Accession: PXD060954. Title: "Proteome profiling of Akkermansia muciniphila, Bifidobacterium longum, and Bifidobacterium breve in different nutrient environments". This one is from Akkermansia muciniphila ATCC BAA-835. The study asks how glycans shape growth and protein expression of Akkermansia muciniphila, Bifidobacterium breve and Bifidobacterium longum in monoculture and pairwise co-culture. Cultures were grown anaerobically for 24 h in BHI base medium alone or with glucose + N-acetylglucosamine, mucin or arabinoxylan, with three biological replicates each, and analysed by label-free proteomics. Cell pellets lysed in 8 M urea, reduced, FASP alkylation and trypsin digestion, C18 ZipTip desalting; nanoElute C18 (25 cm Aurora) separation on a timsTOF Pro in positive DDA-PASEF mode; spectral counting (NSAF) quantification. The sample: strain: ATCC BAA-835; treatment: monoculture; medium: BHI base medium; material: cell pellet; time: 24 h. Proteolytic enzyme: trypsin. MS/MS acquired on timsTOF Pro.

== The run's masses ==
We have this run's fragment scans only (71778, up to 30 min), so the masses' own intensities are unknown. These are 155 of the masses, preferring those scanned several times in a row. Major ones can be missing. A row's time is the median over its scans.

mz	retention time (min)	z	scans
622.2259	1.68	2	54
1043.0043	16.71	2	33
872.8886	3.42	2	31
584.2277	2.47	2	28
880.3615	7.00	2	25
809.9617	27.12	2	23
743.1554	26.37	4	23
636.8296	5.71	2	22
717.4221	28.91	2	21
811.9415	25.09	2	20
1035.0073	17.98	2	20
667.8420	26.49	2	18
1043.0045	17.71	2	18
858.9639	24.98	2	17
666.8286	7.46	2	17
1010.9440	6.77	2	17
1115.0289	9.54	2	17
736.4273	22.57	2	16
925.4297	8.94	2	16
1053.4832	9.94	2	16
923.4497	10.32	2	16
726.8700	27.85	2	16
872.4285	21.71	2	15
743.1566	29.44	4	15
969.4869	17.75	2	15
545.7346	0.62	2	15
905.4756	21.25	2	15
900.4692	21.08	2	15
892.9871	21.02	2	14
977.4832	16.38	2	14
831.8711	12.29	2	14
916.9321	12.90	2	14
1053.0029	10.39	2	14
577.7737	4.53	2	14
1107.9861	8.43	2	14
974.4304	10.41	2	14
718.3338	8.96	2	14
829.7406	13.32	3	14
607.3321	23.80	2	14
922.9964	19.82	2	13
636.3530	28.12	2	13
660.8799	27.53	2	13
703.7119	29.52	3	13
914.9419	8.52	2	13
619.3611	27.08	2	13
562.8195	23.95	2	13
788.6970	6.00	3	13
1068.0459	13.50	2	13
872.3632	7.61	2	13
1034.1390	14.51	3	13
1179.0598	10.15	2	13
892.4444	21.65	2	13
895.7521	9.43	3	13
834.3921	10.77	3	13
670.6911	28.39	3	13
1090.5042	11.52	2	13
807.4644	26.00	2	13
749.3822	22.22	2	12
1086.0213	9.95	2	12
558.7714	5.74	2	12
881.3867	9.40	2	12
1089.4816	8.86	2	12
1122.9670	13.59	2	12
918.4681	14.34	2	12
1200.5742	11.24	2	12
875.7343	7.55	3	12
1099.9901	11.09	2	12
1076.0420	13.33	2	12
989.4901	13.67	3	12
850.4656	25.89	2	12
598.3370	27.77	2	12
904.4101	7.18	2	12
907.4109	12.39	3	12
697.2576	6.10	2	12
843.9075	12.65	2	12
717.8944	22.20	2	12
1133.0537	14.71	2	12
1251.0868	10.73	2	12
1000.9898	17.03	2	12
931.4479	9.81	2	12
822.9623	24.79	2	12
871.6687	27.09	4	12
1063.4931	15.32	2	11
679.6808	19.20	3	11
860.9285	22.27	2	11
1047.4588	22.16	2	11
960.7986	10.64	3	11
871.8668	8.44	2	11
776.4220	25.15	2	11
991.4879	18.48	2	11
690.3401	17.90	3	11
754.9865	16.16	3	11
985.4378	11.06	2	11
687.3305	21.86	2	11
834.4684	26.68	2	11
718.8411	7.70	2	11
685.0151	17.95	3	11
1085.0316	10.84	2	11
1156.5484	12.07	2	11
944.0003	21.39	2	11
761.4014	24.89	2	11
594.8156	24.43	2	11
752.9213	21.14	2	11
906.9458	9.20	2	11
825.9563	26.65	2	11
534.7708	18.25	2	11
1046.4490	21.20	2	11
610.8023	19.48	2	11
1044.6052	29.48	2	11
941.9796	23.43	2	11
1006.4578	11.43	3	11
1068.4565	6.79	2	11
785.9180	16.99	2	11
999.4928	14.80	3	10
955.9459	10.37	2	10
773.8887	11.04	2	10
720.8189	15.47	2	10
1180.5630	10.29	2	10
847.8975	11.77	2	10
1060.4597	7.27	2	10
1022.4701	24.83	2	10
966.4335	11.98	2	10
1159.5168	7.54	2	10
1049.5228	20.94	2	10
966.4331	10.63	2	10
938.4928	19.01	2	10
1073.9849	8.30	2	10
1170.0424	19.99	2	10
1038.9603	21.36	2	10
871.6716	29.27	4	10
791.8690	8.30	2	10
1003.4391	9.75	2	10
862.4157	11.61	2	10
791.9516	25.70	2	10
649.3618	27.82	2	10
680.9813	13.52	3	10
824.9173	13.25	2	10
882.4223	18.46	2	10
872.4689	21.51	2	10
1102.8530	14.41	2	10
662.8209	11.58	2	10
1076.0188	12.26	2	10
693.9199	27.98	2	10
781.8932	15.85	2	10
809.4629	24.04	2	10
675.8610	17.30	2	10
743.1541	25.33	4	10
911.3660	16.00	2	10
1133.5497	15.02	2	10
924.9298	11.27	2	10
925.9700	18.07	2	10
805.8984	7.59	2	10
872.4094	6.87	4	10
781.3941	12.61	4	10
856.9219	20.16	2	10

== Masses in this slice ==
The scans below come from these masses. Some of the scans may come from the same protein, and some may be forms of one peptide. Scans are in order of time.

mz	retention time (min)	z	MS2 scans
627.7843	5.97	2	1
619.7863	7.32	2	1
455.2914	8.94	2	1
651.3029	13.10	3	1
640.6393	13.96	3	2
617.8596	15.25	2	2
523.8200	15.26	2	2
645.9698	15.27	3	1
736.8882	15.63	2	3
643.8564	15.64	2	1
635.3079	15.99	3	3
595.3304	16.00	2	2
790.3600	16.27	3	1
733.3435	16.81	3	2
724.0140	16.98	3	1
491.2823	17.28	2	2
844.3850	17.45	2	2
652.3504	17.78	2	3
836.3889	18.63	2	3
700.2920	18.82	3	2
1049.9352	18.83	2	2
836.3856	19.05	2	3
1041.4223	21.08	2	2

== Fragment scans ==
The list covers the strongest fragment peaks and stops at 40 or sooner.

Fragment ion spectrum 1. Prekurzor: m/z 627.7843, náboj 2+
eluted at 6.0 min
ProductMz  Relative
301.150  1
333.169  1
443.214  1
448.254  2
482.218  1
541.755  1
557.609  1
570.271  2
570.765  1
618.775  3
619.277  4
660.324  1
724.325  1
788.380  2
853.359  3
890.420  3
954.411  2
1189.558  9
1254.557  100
Putative IDs: {"DGKTEEM(ox)VSSR": "90%"}
Source protein: beta-galactosidase (Amuc_0824, B2UQC2)
Marked peaks:
y4	448.25
y6	724.33
y7	853.36
y8	954.41
y9 2+	541.76
y10 2+	570.27
b3	301.15
y6-CH4SO	660.32
y8-CH4SO	890.42
precursor-H2O 2+	618.78
precursor-NH3 2+	619.28
precursor	1254.56

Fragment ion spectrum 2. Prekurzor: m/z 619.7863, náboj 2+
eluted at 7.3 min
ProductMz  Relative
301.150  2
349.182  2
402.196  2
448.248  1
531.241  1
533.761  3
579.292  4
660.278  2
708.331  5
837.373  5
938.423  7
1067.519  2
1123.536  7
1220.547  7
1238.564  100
Against scan 1, the neutral mass is about 16.00 Da lighter. Recurring here: that scan's b3 and y4. Moved by the same mass, divided by the ion's charge: that scan's y6 to 708.33, y7 to 837.37, y8 to 938.42, y9 2+ to 533.76.
Putative IDs: {"DGKTEEMVSSR": "99%"}
Source protein: beta-galactosidase (Amuc_0824, B2UQC2)
Marked peaks:
y3	349.18
y4	448.25
y5	579.29
y6	708.33
y7	837.37
y8	938.42
y9 2+	533.76
y10	1123.54
b3	301.15
b4	402.20
b5	531.24
b6	660.28
precursor	1238.56

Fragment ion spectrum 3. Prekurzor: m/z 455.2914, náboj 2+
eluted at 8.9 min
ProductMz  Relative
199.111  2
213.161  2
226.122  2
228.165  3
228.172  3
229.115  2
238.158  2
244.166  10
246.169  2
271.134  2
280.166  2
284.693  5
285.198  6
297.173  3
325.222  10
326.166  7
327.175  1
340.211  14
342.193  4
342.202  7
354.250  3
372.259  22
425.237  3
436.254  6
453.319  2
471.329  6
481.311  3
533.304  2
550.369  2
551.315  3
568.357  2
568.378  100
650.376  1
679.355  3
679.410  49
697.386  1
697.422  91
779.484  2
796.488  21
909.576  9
Putative IDs: {"LVEPVKPK": "99%"}
Source protein: beta-galactosidase (Amuc_0824, B2UQC2)
Marked peaks:
y2	244.17
y3	372.26
y4	471.33
y5	568.38
y5 2+	284.69
y6	697.42
y7	796.49
b2	213.16
b3	342.20
y3-H2O	354.25
y4-H2O	453.32
y6-H2O	679.41
y6-H2O 2+	340.21
precursor	909.58
internal-VK	228.17
internal-PVK	325.22
internal-VEPV	425.24

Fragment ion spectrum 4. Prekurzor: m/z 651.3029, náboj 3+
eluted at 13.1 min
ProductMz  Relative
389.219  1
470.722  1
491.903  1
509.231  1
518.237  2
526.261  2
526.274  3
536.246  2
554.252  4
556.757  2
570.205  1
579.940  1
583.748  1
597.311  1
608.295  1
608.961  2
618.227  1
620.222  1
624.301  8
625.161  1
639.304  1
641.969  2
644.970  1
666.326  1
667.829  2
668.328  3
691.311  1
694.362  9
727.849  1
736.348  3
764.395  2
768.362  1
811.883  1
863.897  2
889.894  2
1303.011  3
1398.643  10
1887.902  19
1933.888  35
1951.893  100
Putative IDs: {"ESLSHPIEW(diox)M(ox)PAHVDR": "85%"}
Source protein: beta-galactosidase (Amuc_0824, B2UQC2)
Marked peaks:
y3	389.22
y4	526.27
y5	597.31
y6	694.36
y11	1398.64
y12 2+	768.36
y13 2+	811.88
y15 3+	608.30
b5	554.25
b7	764.40
y11-NH3 2+	691.31
b5-H2O	536.25
a5	526.26
precursor	1951.89

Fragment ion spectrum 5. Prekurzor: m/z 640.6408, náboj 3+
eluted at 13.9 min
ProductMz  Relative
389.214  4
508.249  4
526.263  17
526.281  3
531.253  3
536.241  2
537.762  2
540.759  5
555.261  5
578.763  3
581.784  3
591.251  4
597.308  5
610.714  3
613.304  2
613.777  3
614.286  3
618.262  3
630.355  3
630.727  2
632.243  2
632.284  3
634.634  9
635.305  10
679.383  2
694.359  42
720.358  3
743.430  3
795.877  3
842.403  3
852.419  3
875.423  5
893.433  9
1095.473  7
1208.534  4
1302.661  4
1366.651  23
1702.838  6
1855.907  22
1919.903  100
Compared with scan 4, the neutral mass is about 31.99 Da lighter. Recurring here: that scan's y3, y5 and y6. Moved by the same mass, divided by the ion's charge: scan 4's y11 to 1366.65, y13 2+ to 795.88.
Putative IDs: {"ESLSHPIEWM(ox)PAHVDR": "99%"}
Source protein: beta-galactosidase (Amuc_0824, B2UQC2)
Marked peaks:
y3	389.21
y5	597.31
y6	694.36
y9 2+	578.76
y10 2+	635.31
y11	1366.65
y13 2+	795.88
y14 2+	852.42
b8	893.43
b10 2+	613.78
y11-CH4SO	1302.66
b5-H2O	536.24
b8-H2O	875.42
b9-H2O 2+	531.25
b10-H2O	1208.53
precursor-H2O 3+	634.63
precursor	1919.90
internal-PIEW	526.26

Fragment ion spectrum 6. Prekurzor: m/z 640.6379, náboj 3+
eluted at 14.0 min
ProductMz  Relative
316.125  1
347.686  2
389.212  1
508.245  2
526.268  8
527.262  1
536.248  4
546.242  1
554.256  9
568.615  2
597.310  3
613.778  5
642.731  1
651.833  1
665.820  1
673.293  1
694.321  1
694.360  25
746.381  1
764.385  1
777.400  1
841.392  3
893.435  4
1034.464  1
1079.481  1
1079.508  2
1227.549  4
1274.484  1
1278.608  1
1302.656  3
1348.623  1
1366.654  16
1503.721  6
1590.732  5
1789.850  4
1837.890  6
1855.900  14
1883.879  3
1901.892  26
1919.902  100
The same precursor as scan 5 and at about the same time. Shared peaks include scan 5's b8, b10 2+, y3, y5, y6 and y11.
Putative IDs: {"ESLSHPIEWM(ox)PAHVDR": "99%"}
Source protein: beta-galactosidase (Amuc_0824, B2UQC2)
Marked peaks:
y3	389.21
y4	526.27
y5	597.31
y6	694.36
y6 2+	347.69
y7	841.39
y11	1366.65
y12	1503.72
y13	1590.73
y14 3+	568.62
b5	554.26
b7	764.39
b8	893.44
b9	1079.51
b10 2+	613.78
y7-CH4SO	777.40
y11-CH4SO	1302.66
y11-H2O	1348.62
b5-H2O	536.25
b7-H2O	746.38
precursor	1919.90

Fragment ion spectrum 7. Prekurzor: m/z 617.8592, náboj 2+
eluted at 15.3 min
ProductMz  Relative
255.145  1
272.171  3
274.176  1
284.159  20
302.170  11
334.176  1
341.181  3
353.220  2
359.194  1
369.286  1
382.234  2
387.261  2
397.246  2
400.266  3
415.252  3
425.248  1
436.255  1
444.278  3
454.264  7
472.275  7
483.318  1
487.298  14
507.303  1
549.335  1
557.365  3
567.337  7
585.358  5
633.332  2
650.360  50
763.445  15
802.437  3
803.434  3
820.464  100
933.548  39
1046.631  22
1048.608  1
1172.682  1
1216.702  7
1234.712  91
Putative IDs: {"TSLLGIYSKPR": "99%"}
Source protein: beta-galactosidase (Amuc_0824, B2UQC2)
Marked peaks:
y2	272.17
y3	400.27
y4	487.30
y5	650.36
y6	763.45
y7	820.46
y8	933.55
y9	1046.63
y10 2+	567.34
b3	302.17
b4	415.25
b5	472.28
b6	585.36
y2-NH3	255.15
y5-NH3	633.33
y7-NH3	803.43
b3-H2O	284.16
b4-H2O	397.25
b5-H2O	454.26
a3	274.18
a4	387.26
a5	444.28
a6	557.37
precursor	1234.71
internal-GIY	334.18

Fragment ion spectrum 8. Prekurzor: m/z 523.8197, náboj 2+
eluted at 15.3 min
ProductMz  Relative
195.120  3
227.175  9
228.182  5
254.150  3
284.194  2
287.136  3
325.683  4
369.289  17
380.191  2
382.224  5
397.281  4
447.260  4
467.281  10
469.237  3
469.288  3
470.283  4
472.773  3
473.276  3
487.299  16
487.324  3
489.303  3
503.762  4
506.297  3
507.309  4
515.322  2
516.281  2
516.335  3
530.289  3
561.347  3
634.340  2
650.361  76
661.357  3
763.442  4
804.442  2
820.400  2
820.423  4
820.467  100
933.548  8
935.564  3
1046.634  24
Compared with scan 7, the neutral mass is about 188.08 Da lighter. Recurring here: that scan's y4, y5, y6, y7 and y8. Shifted by that mass: that scan's b4 to 227.18 (b2 here), b5 to 284.19 (b3 here), b6 to 397.28 (b4 here).
Putative IDs: {"LLGIYSKPR": "99%"}
Source protein: beta-galactosidase (Amuc_0824, B2UQC2)
Marked peaks:
y4	487.30
y5	650.36
y5 2+	325.68
y6	763.44
y6 2+	382.22
y7	820.47
y8	933.55
y8 2+	467.28
b2	227.18
b3	284.19
b4	397.28
y4-H2O	469.29
precursor	1046.63
internal-LGIY	447.26

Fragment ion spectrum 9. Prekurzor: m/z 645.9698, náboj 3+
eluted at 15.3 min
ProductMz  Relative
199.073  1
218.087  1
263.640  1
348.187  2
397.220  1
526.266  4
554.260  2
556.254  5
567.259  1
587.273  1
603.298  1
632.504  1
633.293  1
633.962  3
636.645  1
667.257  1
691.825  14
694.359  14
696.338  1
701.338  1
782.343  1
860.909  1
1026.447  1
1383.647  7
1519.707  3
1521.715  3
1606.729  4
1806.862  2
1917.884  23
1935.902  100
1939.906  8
Putative IDs: {"ESLSHPIEW(diox)MPAHVDR": "40%"}
Source protein: beta-galactosidase (Amuc_0824, B2UQC2), if the peptide is right
Marked peaks:
y4	526.27
y4 2+	263.64
y6	694.36
y11 2+	691.83
y12	1519.71
y13	1606.73
y15	1806.86
b5	554.26
b9 2+	556.25
y8-NH3	1026.45
b2-H2O	199.07
b6-H2O	633.29
precursor	1935.90

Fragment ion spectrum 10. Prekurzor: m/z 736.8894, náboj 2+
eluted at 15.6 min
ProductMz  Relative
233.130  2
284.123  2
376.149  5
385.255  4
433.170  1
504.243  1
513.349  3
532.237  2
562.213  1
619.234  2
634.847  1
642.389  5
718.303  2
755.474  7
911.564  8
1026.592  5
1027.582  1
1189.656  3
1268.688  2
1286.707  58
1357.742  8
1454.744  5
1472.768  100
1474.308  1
Putative IDs: {"DAPYDGVLEKPLR": "99%"}
Source protein: beta-galactosidase (Amuc_0824, B2UQC2)
Marked peaks:
y3	385.26
y4	513.35
y5	642.39
y6	755.47
y8	911.56
y9	1026.59
y10	1189.66
y11	1286.71
y12	1357.74
b3	284.12
b5	562.21
b6	619.23
b7	718.30
y11-H2O	1268.69
y11-H2O 2+	634.85
precursor	1472.77
internal-PYD	376.15
internal-PYDG	433.17
internal-PYDGV	532.24

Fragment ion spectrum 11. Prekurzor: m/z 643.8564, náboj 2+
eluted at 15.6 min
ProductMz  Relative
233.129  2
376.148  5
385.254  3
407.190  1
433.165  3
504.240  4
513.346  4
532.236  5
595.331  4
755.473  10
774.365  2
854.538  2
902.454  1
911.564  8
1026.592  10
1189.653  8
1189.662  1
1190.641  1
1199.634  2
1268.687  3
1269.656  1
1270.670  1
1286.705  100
Relative to scan 10, the neutral mass is about 186.07 Da lighter. Shared peaks include scan 10's y3, y4, y6, y8, y9 and y10. Moved by the same mass: scan 10's b5 to 376.15 (b3 here), b6 to 433.17 (b4 here), b7 to 532.24 (b5 here).
Putative IDs: {"PYDGVLEKPLR": "99%"}
Source protein: beta-galactosidase (Amuc_0824, B2UQC2)
Marked peaks:
y3	385.25
y4	513.35
y6	755.47
y7	854.54
y8	911.56
y9	1026.59
y10	1189.66
y10 2+	595.33
b3	376.15
b4	433.17
b5	532.24
b7	774.37
b8	902.45
a2	233.13
a5	504.24
precursor	1286.71

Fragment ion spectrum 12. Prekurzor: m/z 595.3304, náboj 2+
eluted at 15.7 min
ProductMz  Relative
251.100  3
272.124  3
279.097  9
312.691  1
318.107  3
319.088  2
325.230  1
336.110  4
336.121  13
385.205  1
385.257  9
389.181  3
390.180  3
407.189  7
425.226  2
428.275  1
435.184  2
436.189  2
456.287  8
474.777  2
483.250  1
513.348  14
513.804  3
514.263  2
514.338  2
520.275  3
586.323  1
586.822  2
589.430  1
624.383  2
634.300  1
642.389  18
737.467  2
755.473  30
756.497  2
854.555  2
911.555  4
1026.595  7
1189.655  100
Against scan 11, this peptide measures about 97.05 Da lighter. Shared peaks include scan 11's y3, y4, y6, y7, y8 and y9. Moved by the same mass: scan 11's b3 to 279.10 (b2 here), b4 to 336.12 (b3 here), b5 to 435.18 (b4 here).
Putative IDs: {"YDGVLEKPLR": "99%"}
Source protein: beta-galactosidase (Amuc_0824, B2UQC2)
Marked peaks:
y3	385.26
y4	513.35
y5	642.39
y6	755.47
y7	854.56
y8	911.56
y8 2+	456.29
y9	1026.60
y9 2+	513.80
b2	279.10
b3	336.12
b4	435.18
y5-H2O	624.38
y5-H2O 2+	312.69
y6-H2O	737.47
b3-H2O	318.11
a2	251.10
a4	407.19
precursor-H2O 2+	586.32
precursor-NH3 2+	586.82
precursor	1189.66
internal-DGV	272.12
internal-DGVL	385.21

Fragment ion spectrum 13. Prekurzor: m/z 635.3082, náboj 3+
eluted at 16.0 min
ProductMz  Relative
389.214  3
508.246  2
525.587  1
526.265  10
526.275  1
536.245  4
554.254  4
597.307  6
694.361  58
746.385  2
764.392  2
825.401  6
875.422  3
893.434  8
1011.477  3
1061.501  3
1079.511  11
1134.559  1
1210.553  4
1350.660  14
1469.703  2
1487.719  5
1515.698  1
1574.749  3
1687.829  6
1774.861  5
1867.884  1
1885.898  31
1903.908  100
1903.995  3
Against scan 6, this peptide measures about 15.99 Da lighter. The peaks in common include scan 6's b5, b7, b8, b9, y3, y4, y5 and y6. Shifted by that mass: scan 6's y7 to 825.40, y11 to 1350.66, y12 to 1487.72, y13 to 1574.75.
Putative IDs: {"ESLSHPIEWMPAHVDR": "99%"}
Source protein: beta-galactosidase (Amuc_0824, B2UQC2)
Marked peaks:
y3	389.21
y4	526.28
y5	597.31
y6	694.36
y7	825.40
y8	1011.48
y11	1350.66
y12	1487.72
y13	1574.75
y13 3+	525.59
y14	1687.83
y15	1774.86
b5	554.25
b7	764.39
b8	893.43
b9	1079.51
b10	1210.55
b13	1515.70
y12-H2O	1469.70
b5-H2O	536.25
b7-H2O	746.39
b8-H2O	875.42
b9-H2O	1061.50
precursor	1903.91
internal-PIEW	526.27

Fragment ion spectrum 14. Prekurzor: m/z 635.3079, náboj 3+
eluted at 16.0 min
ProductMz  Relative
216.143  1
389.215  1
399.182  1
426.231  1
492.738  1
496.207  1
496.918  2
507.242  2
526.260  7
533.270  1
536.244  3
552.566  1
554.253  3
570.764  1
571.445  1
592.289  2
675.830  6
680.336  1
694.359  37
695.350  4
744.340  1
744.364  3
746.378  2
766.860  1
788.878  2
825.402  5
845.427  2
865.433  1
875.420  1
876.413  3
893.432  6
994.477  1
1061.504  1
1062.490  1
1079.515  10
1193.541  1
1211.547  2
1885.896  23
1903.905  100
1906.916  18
The same precursor as scan 13 and at about the same time. Recurring here: scan 13's b5, b8, b9, y3, y6 and y7.
Putative IDs: {"ESLSHPIEWMPAHVDR": "90%"}
Source protein: beta-galactosidase (Amuc_0824, B2UQC2)
Marked peaks:
y3	389.22
y6	694.36
y7	825.40
y9 2+	570.76
y11 2+	675.83
y12 2+	744.36
y15 3+	592.29
b5	554.25
b8	893.43
b9	1079.52
b4-H2O	399.18
b5-H2O	536.24
b7-H2O	746.38
b8-H2O	875.42
b9-H2O	1061.50
a5	526.26
a8	865.43
precursor	1903.91

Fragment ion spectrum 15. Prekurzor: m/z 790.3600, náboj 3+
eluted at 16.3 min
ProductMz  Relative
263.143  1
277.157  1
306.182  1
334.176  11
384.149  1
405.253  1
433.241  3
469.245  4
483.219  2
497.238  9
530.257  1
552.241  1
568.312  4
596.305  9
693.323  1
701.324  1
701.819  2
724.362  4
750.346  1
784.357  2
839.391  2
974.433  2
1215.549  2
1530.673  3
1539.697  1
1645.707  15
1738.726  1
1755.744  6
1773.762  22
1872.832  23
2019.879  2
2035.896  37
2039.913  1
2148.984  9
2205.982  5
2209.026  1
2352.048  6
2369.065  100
Putative IDs: {"YGIYVQDEANIESHGYYYGK": "99%"}
Source protein: beta-galactosidase (Amuc_0824, B2UQC2)
Marked peaks:
y4	530.26
y5	693.32
y6	750.35
y8	974.43
y9 2+	552.24
y12 2+	701.32
y13	1530.67
y14	1645.71
y15	1773.76
y16	1872.83
y17	2035.90
y18	2148.98
y19	2205.98
b3	334.18
b4	497.24
b5	596.31
b6	724.36
b7	839.39
y15-H2O	1755.74
a3	306.18
a4	469.25
a5	568.31
precursor-H2O 3+	784.36
precursor	2369.07
internal-GIYV	433.24

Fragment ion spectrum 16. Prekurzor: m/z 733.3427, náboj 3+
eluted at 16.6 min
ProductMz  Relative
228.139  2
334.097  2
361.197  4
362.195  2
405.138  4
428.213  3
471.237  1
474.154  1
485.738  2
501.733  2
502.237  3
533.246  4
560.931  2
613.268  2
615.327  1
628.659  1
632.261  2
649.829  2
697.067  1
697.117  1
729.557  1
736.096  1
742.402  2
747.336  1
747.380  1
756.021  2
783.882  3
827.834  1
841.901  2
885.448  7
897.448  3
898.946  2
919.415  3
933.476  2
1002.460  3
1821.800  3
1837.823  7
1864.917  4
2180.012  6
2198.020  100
Putative IDs: {"DW(diox)ALNIDHAKPGTVDGDWR": "40%"}
Source protein: beta-galactosidase (Amuc_0824, B2UQC2), if the peptide is right
Marked peaks:
y2	361.20
y4	533.25
y6	747.34
y9	1002.46
y9 2+	501.73
y14 2+	783.88
y16 2+	897.45
y17	1864.92
b2	334.10
b3	405.14
b5	632.26
b17	1837.82
b17 2+	919.42
precursor	2198.02

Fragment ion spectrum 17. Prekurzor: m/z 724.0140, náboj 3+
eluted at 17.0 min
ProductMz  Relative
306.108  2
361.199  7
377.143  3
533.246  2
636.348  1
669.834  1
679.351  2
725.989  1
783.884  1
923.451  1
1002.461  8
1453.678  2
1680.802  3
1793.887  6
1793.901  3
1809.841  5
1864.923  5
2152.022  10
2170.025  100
Putative IDs: {"DW(kyn)ALNIDHAKPGTVDGDWR": "90%"}
Source protein: beta-galactosidase (Amuc_0824, B2UQC2)
Marked peaks:
y2	361.20
y4	533.25
y9	1002.46
y12 2+	669.83
y13	1453.68
y14 2+	783.88
y15	1680.80
y16	1793.89
y17	1864.92
b2	306.11
b3	377.14
b17	1809.84
precursor	2170.03

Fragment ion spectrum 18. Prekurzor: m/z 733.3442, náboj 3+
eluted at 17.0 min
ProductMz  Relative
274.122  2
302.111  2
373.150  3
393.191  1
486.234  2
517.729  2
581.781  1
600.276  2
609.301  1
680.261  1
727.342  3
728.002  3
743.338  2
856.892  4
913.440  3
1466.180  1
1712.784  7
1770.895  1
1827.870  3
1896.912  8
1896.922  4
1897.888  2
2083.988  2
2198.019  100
Putative IDs: {"DWALNIDHAKPGTVDGDW(diox)R": "85%"}
Source protein: beta-galactosidase (Amuc_0824, B2UQC2)
Marked peaks:
y2	393.19
y5	680.26
y9 2+	517.73
y10 2+	581.78
y13 2+	743.34
y15	1712.78
y15 2+	856.89
y16 2+	913.44
y16 3+	609.30
y17	1896.92
b2	302.11
b3	373.15
b4	486.23
b5	600.28
a2	274.12
precursor-H2O 3+	727.34
precursor	2198.02

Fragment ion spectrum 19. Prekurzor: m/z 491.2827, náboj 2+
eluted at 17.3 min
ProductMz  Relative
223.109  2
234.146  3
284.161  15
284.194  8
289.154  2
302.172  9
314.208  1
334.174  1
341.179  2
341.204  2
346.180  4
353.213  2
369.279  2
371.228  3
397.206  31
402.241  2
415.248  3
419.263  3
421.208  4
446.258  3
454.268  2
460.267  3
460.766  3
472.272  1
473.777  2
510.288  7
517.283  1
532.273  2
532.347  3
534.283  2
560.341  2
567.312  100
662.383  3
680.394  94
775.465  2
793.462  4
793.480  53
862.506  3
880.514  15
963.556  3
Relative to scan 7, the neutral mass is about 253.15 Da lighter. The peaks in common include that scan's b3, b4 and b5. Shifted by that mass: scan 7's y4 to 234.15 (y2 here), y5 to 397.21 (y3 here), y6 to 510.29 (y4 here), y7 to 567.31 (y5 here), y8 to 680.39 (y6 here).
Putative IDs: {"TSLLGIYSK": "99%"}
Source protein: beta-galactosidase (Amuc_0824, B2UQC2)
Marked peaks:
y2	234.15
y3	397.21
y4	510.29
y5	567.31
y5 2+	284.16
y6	680.39
y7	793.48
y8	880.51
b3	302.17
b4	415.25
b5	472.27
y6-H2O	662.38
y7-H2O	775.47
y8-H2O	862.51
b5-H2O	454.27
internal-LLG	284.19
internal-SLL	314.21
internal-GIY	334.17
internal-SLLG	371.23
internal-GIYS	421.21

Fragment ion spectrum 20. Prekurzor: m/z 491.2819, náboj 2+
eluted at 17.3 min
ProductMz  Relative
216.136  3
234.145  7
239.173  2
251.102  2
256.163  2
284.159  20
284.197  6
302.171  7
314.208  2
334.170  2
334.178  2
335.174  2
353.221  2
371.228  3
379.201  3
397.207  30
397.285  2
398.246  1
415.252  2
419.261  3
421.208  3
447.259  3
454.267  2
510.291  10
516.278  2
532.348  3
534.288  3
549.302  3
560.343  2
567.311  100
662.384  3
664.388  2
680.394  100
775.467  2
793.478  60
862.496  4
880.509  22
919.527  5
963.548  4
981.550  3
The same precursor as scan 19 and at about the same time. Shared peaks include that scan's y2, y3, y4, y5, y5 2+, y6, y7 and y8.
Putative IDs: {"TSLLGIYSK": "99%"}
Source protein: beta-galactosidase (Amuc_0824, B2UQC2)
Marked peaks:
y2	234.15
y3	397.21
y4	510.29
y5	567.31
y5 2+	284.16
y6	680.39
y7	793.48
y8	880.51
b3	302.17
b4	415.25
y2-H2O	216.14
y3-H2O	379.20
y5-H2O	549.30
y6-H2O	662.38
y7-H2O	775.47
y8-H2O	862.50
b5-H2O	454.27
internal-YS	251.10
internal-LLG	284.20
internal-SLL	314.21
internal-SLLG	371.23
internal-GIYS	421.21
internal-LGIY	447.26

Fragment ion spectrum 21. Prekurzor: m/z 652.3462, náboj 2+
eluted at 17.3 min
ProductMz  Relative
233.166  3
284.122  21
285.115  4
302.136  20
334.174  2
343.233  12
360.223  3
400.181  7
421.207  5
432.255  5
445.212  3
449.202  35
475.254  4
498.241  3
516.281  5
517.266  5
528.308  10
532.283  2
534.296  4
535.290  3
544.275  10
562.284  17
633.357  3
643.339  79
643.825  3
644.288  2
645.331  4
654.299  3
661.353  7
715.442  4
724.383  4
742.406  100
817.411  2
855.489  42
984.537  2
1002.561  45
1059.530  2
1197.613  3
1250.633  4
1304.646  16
Putative IDs: {"DSVFLVN(deam)GQPVK": "99%"}
Source protein: beta-galactosidase (Amuc_0824, B2UQC2)
Marked peaks:
y3	343.23
y5	528.31
y6	643.34
y7	742.41
y8	855.49
y9	1002.56
b3	302.14
b4	449.20
b5	562.28
b6	661.35
b3-H2O	284.12
b5-H2O	544.28
a4	421.21
a6	633.36
internal-SVF	334.17
internal-VN(deam)GQ	400.18
internal-FLVN(deam)	475.25

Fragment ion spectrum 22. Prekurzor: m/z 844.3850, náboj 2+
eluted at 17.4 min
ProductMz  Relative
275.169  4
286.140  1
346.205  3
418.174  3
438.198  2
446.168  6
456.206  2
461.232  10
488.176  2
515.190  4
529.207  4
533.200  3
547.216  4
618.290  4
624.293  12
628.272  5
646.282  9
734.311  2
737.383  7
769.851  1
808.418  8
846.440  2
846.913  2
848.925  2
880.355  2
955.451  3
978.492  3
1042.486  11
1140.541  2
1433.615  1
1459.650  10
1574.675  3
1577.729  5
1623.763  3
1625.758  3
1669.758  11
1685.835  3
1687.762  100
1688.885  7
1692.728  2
Putative IDs: {"LDGC(cam)TVSM(ox)ALYDAAGK": "99%"}
Source protein: beta-galactosidase (Amuc_0824, B2UQC2)
Marked peaks:
y3	275.17
y4	346.21
y5	461.23
y6	624.29
y7	737.38
y8	808.42
y9	955.45
y10	1042.49
y14	1459.65
y15	1574.68
b3	286.14
b4	446.17
b5	547.22
b6	646.28
b8	880.36
b5-H2O	529.21
b6-H2O	628.27
a4	418.17
a6	618.29
precursor	1687.76

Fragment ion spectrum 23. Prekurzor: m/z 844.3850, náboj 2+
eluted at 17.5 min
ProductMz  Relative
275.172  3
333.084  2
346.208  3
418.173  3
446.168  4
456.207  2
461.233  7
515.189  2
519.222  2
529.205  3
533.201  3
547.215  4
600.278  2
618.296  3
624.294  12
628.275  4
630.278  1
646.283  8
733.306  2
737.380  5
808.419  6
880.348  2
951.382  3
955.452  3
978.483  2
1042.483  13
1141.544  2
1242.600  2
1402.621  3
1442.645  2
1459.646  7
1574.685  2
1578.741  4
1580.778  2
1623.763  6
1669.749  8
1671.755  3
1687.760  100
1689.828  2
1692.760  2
Same precursor as scan 22 and at about the same time. Recurring here: scan 22's y5, y6, y7, y8, y9, y10, y14 and y15.
Putative IDs: {"LDGC(cam)TVSM(ox)ALYDAAGK": "99%"}
Source protein: beta-galactosidase (Amuc_0824, B2UQC2)
Marked peaks:
y3	275.17
y4	346.21
y5	461.23
y6	624.29
y7	737.38
y8	808.42
y9	955.45
y10	1042.48
y11	1141.54
y12	1242.60
y13	1402.62
y14	1459.65
y15	1574.69
b4	446.17
b5	547.22
b6	646.28
b7	733.31
b8	880.35
b9	951.38
y10-CH4SO	978.48
b5-H2O	529.21
b6-H2O	628.28
a4	418.17
a5	519.22
precursor	1687.76
internal-DGC(cam)	333.08

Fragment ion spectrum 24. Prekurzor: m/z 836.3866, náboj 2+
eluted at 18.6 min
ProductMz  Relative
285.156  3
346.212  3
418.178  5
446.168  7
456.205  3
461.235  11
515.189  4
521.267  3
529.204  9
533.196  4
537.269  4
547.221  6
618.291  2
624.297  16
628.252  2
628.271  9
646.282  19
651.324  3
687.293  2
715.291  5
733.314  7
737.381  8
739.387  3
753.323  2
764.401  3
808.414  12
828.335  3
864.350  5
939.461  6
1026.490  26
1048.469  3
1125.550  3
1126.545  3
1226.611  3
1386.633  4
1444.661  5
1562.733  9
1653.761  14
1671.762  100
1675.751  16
Compared with scan 22, this peptide measures about 16.00 Da lighter. Shared peaks include scan 22's b4, b5, b6, y4, y5, y6, y7 and y8. Shifted by that mass: scan 22's b8 to 864.35, y9 to 939.46, y10 to 1026.49.
Putative IDs: {"LDGC(cam)TVSMALYDAAGK": "99%"}
Source protein: beta-galactosidase (Amuc_0824, B2UQC2)
Marked peaks:
y4	346.21
y5	461.24
y6	624.30
y7	737.38
y8	808.41
y9	939.46
y10	1026.49
y11	1125.55
y12	1226.61
y13	1386.63
b4	446.17
b5	547.22
b6	646.28
b7	733.31
b8	864.35
b10	1048.47
b5-H2O	529.20
b6-H2O	628.27
a6	618.29
precursor	1671.76
y11 isotope	1126.55

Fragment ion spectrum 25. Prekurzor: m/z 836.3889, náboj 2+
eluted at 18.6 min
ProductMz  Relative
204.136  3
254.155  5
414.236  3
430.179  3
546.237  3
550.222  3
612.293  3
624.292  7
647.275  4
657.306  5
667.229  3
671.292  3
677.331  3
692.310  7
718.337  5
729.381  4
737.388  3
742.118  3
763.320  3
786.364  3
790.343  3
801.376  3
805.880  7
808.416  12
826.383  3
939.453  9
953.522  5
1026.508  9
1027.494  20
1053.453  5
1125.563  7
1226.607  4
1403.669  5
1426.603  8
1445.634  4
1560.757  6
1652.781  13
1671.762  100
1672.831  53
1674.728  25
The same precursor as scan 24 and at about the same time. The peaks in common include scan 24's y6, y7, y8, y9, y10, y11 and y12.
Putative IDs: {"LDGC(cam)TVSMALYDAAGK": "90%"}
Source protein: beta-galactosidase (Amuc_0824, B2UQC2)
Marked peaks:
y2	204.14
y6	624.29
y7	737.39
y8	808.42
y9	939.45
y10	1026.51
y11	1125.56
y12	1226.61
precursor	1671.76

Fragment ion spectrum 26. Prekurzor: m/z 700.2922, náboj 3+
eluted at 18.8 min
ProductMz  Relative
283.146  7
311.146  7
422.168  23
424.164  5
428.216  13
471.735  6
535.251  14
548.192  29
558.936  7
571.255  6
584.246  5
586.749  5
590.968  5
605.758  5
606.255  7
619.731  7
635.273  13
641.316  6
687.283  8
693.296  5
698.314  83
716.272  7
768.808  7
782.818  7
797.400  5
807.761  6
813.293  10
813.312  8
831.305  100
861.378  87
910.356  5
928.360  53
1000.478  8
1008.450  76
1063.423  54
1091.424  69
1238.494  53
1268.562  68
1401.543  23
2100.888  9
Putative IDs: {"C(cam)SHYPADPYFYYLC(cam)DK": "99%"}
Source protein: beta-galactosidase (Amuc_0824, B2UQC2)
Marked peaks:
y3	422.17
y4	535.25
y5	698.31
y6	861.38
y7	1008.45
y9	1268.56
b4	548.19
b6	716.27
b7	831.31
b8	928.36
b9	1091.42
b10	1238.49
b11	1401.54
b12 2+	782.82
b7-H2O	813.29
b8-H2O	910.36
a9	1063.42
internal-PYFY	571.26

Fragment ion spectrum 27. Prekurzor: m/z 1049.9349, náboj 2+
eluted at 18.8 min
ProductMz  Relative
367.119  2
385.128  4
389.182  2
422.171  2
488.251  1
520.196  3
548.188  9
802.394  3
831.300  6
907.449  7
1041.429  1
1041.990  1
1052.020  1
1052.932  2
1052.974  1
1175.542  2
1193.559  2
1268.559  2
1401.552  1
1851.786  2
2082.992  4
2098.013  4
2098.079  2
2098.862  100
Same neutral mass as scan 26, in a different charge state and at about the same time. Shared peaks include that scan's b4, b7, b11, y3 and y9.
Putative IDs: {"C(cam)SHYPADPYFYYLC(cam)DK": "90%"}
Source protein: beta-galactosidase (Amuc_0824, B2UQC2)
Marked peaks:
y3	422.17
y9	1268.56
y14	1851.79
b3	385.13
b4	548.19
b7	831.30
b11	1401.55
b3-H2O	367.12
a4	520.20
precursor-NH3 2+	1041.43
precursor	2098.86

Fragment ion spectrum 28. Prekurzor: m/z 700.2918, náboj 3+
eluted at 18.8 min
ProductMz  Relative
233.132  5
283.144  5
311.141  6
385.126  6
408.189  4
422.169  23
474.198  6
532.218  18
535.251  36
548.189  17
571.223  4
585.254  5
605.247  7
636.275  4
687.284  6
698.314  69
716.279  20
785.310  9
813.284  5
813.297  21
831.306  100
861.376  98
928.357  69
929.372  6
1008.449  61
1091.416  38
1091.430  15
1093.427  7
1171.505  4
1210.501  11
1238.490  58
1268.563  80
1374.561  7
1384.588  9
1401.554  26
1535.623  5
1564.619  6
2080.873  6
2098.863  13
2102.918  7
The same precursor as scan 26 and at about the same time. Shared peaks include that scan's b10, b11, y3, y4, y5, y6, y7 and y9.
Putative IDs: {"C(cam)SHYPADPYFYYLC(cam)DK": "99%"}
Source protein: beta-galactosidase (Amuc_0824, B2UQC2)
Marked peaks:
y3	422.17
y4	535.25
y5	698.31
y6	861.38
y7	1008.45
y8	1171.51
y9	1268.56
b3	385.13
b4	548.19
b6	716.28
b7	831.31
b8	928.36
b9	1091.43
b10	1238.49
b11	1401.55
b12	1564.62
b7-H2O	813.30
a10	1210.50
precursor	2098.86
internal-PYF	408.19
internal-YFY	474.20

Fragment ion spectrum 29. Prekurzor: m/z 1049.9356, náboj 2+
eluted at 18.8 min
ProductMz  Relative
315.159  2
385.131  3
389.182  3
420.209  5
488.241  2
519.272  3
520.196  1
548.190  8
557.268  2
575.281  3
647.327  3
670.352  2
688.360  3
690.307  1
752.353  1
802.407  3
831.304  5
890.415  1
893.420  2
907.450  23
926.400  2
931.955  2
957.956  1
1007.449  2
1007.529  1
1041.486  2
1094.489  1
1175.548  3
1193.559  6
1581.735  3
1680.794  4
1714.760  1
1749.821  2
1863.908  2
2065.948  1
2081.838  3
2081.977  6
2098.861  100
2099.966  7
Same precursor as scan 27 and at about the same time. The peaks in common include that scan's b3, b4 and b7.
Putative IDs: {"C(cam)SHYPADPYFYYLC(cam)DK": "90%"}
Source protein: beta-galactosidase (Amuc_0824, B2UQC2)
Marked peaks:
y13	1714.76
y14 2+	926.40
b3	385.13
b4	548.19
b7	831.30
a4	520.20
precursor	2098.86

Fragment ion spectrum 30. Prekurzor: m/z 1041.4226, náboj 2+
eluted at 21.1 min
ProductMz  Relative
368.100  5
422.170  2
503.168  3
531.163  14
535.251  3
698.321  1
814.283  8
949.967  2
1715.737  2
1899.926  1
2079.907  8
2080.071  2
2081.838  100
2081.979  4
Putative IDs: {"C(pyrocam)SHYPADPYFYYLC(cam)DK": "40%"}
Source protein: beta-galactosidase (Amuc_0824, B2UQC2), if the peptide is right
Marked peaks:
y3	422.17
y4	535.25
y5	698.32
b3	368.10
b4	531.16
b7	814.28
a4	503.17
precursor	2081.84

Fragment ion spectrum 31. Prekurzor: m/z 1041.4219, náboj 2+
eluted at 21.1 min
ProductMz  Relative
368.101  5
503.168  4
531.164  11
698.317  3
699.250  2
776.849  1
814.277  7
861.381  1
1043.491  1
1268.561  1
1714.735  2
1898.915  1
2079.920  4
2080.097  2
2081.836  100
Putative IDs: {"C(pyrocam)SHYPADPYFYYLC(cam)DK": "40%"}
Source protein: beta-galactosidase (Amuc_0824, B2UQC2), if the peptide is right
Marked peaks:
y5	698.32
y6	861.38
y9	1268.56
y13	1714.74
b3	368.10
b4	531.16
b6	699.25
b7	814.28
a4	503.17
precursor	2081.84

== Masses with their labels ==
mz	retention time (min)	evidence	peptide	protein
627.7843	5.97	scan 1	DGKTEEM(ox)VSSR	beta-galactosidase (B2UQC2)
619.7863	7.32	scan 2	DGKTEEMVSSR	beta-galactosidase (B2UQC2)
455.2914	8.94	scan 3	LVEPVKPK	beta-galactosidase (B2UQC2)
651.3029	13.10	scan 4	ESLSHPIEW(diox)M(ox)PAHVDR	beta-galactosidase (B2UQC2)
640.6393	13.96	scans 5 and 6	ESLSHPIEWM(ox)PAHVDR	beta-galactosidase (B2UQC2)
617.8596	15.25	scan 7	TSLLGIYSKPR	beta-galactosidase (B2UQC2)
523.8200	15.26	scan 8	LLGIYSKPR	beta-galactosidase (B2UQC2)
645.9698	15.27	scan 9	ESLSHPIEW(diox)MPAHVDR (only a guess)	beta-galactosidase (B2UQC2), if the peptide is right
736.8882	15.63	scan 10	DAPYDGVLEKPLR	beta-galactosidase (B2UQC2)
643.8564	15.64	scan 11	PYDGVLEKPLR	beta-galactosidase (B2UQC2)
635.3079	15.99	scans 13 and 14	ESLSHPIEWMPAHVDR	beta-galactosidase (B2UQC2)
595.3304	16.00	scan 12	YDGVLEKPLR	beta-galactosidase (B2UQC2)
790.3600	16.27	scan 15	YGIYVQDEANIESHGYYYGK	beta-galactosidase (B2UQC2)
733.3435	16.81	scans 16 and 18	DWALNIDHAKPGTVDGDW(diox)R	beta-galactosidase (B2UQC2)
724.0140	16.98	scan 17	DW(kyn)ALNIDHAKPGTVDGDWR	beta-galactosidase (B2UQC2)
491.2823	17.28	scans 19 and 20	TSLLGIYSK	beta-galactosidase (B2UQC2)
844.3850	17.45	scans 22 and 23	LDGC(cam)TVSM(ox)ALYDAAGK	beta-galactosidase (B2UQC2)
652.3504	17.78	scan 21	DSVFLVN(deam)GQPVK	beta-galactosidase (B2UQC2)
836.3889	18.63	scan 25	LDGC(cam)TVSMALYDAAGK	beta-galactosidase (B2UQC2)
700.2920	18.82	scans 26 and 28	C(cam)SHYPADPYFYYLC(cam)DK	beta-galactosidase (B2UQC2)
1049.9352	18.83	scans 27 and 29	C(cam)SHYPADPYFYYLC(cam)DK	beta-galactosidase (B2UQC2)
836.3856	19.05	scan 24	LDGC(cam)TVSMALYDAAGK	beta-galactosidase (B2UQC2)
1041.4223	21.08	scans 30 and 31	C(pyrocam)SHYPADPYFYYLC(cam)DK (only a guess)	beta-galactosidase (B2UQC2), if the peptide is right

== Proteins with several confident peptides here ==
- Scans 1, 2, 3, 4, 5, 6, 7, 8, 10, 11, 12, 13, 14, 15, 17, 18, 19, 20, 21, 22, 23, 24, 25, 26, 27, 28 and 29: 14 peptides of beta-galactosidase (Amuc_0824, B2UQC2). These scans cover residues 275-293, 310-346, 355-365, 384-394, 404-415 and 454-505 of its 1264 residues. Scans 9, 16, 30 and 31 may belong here too.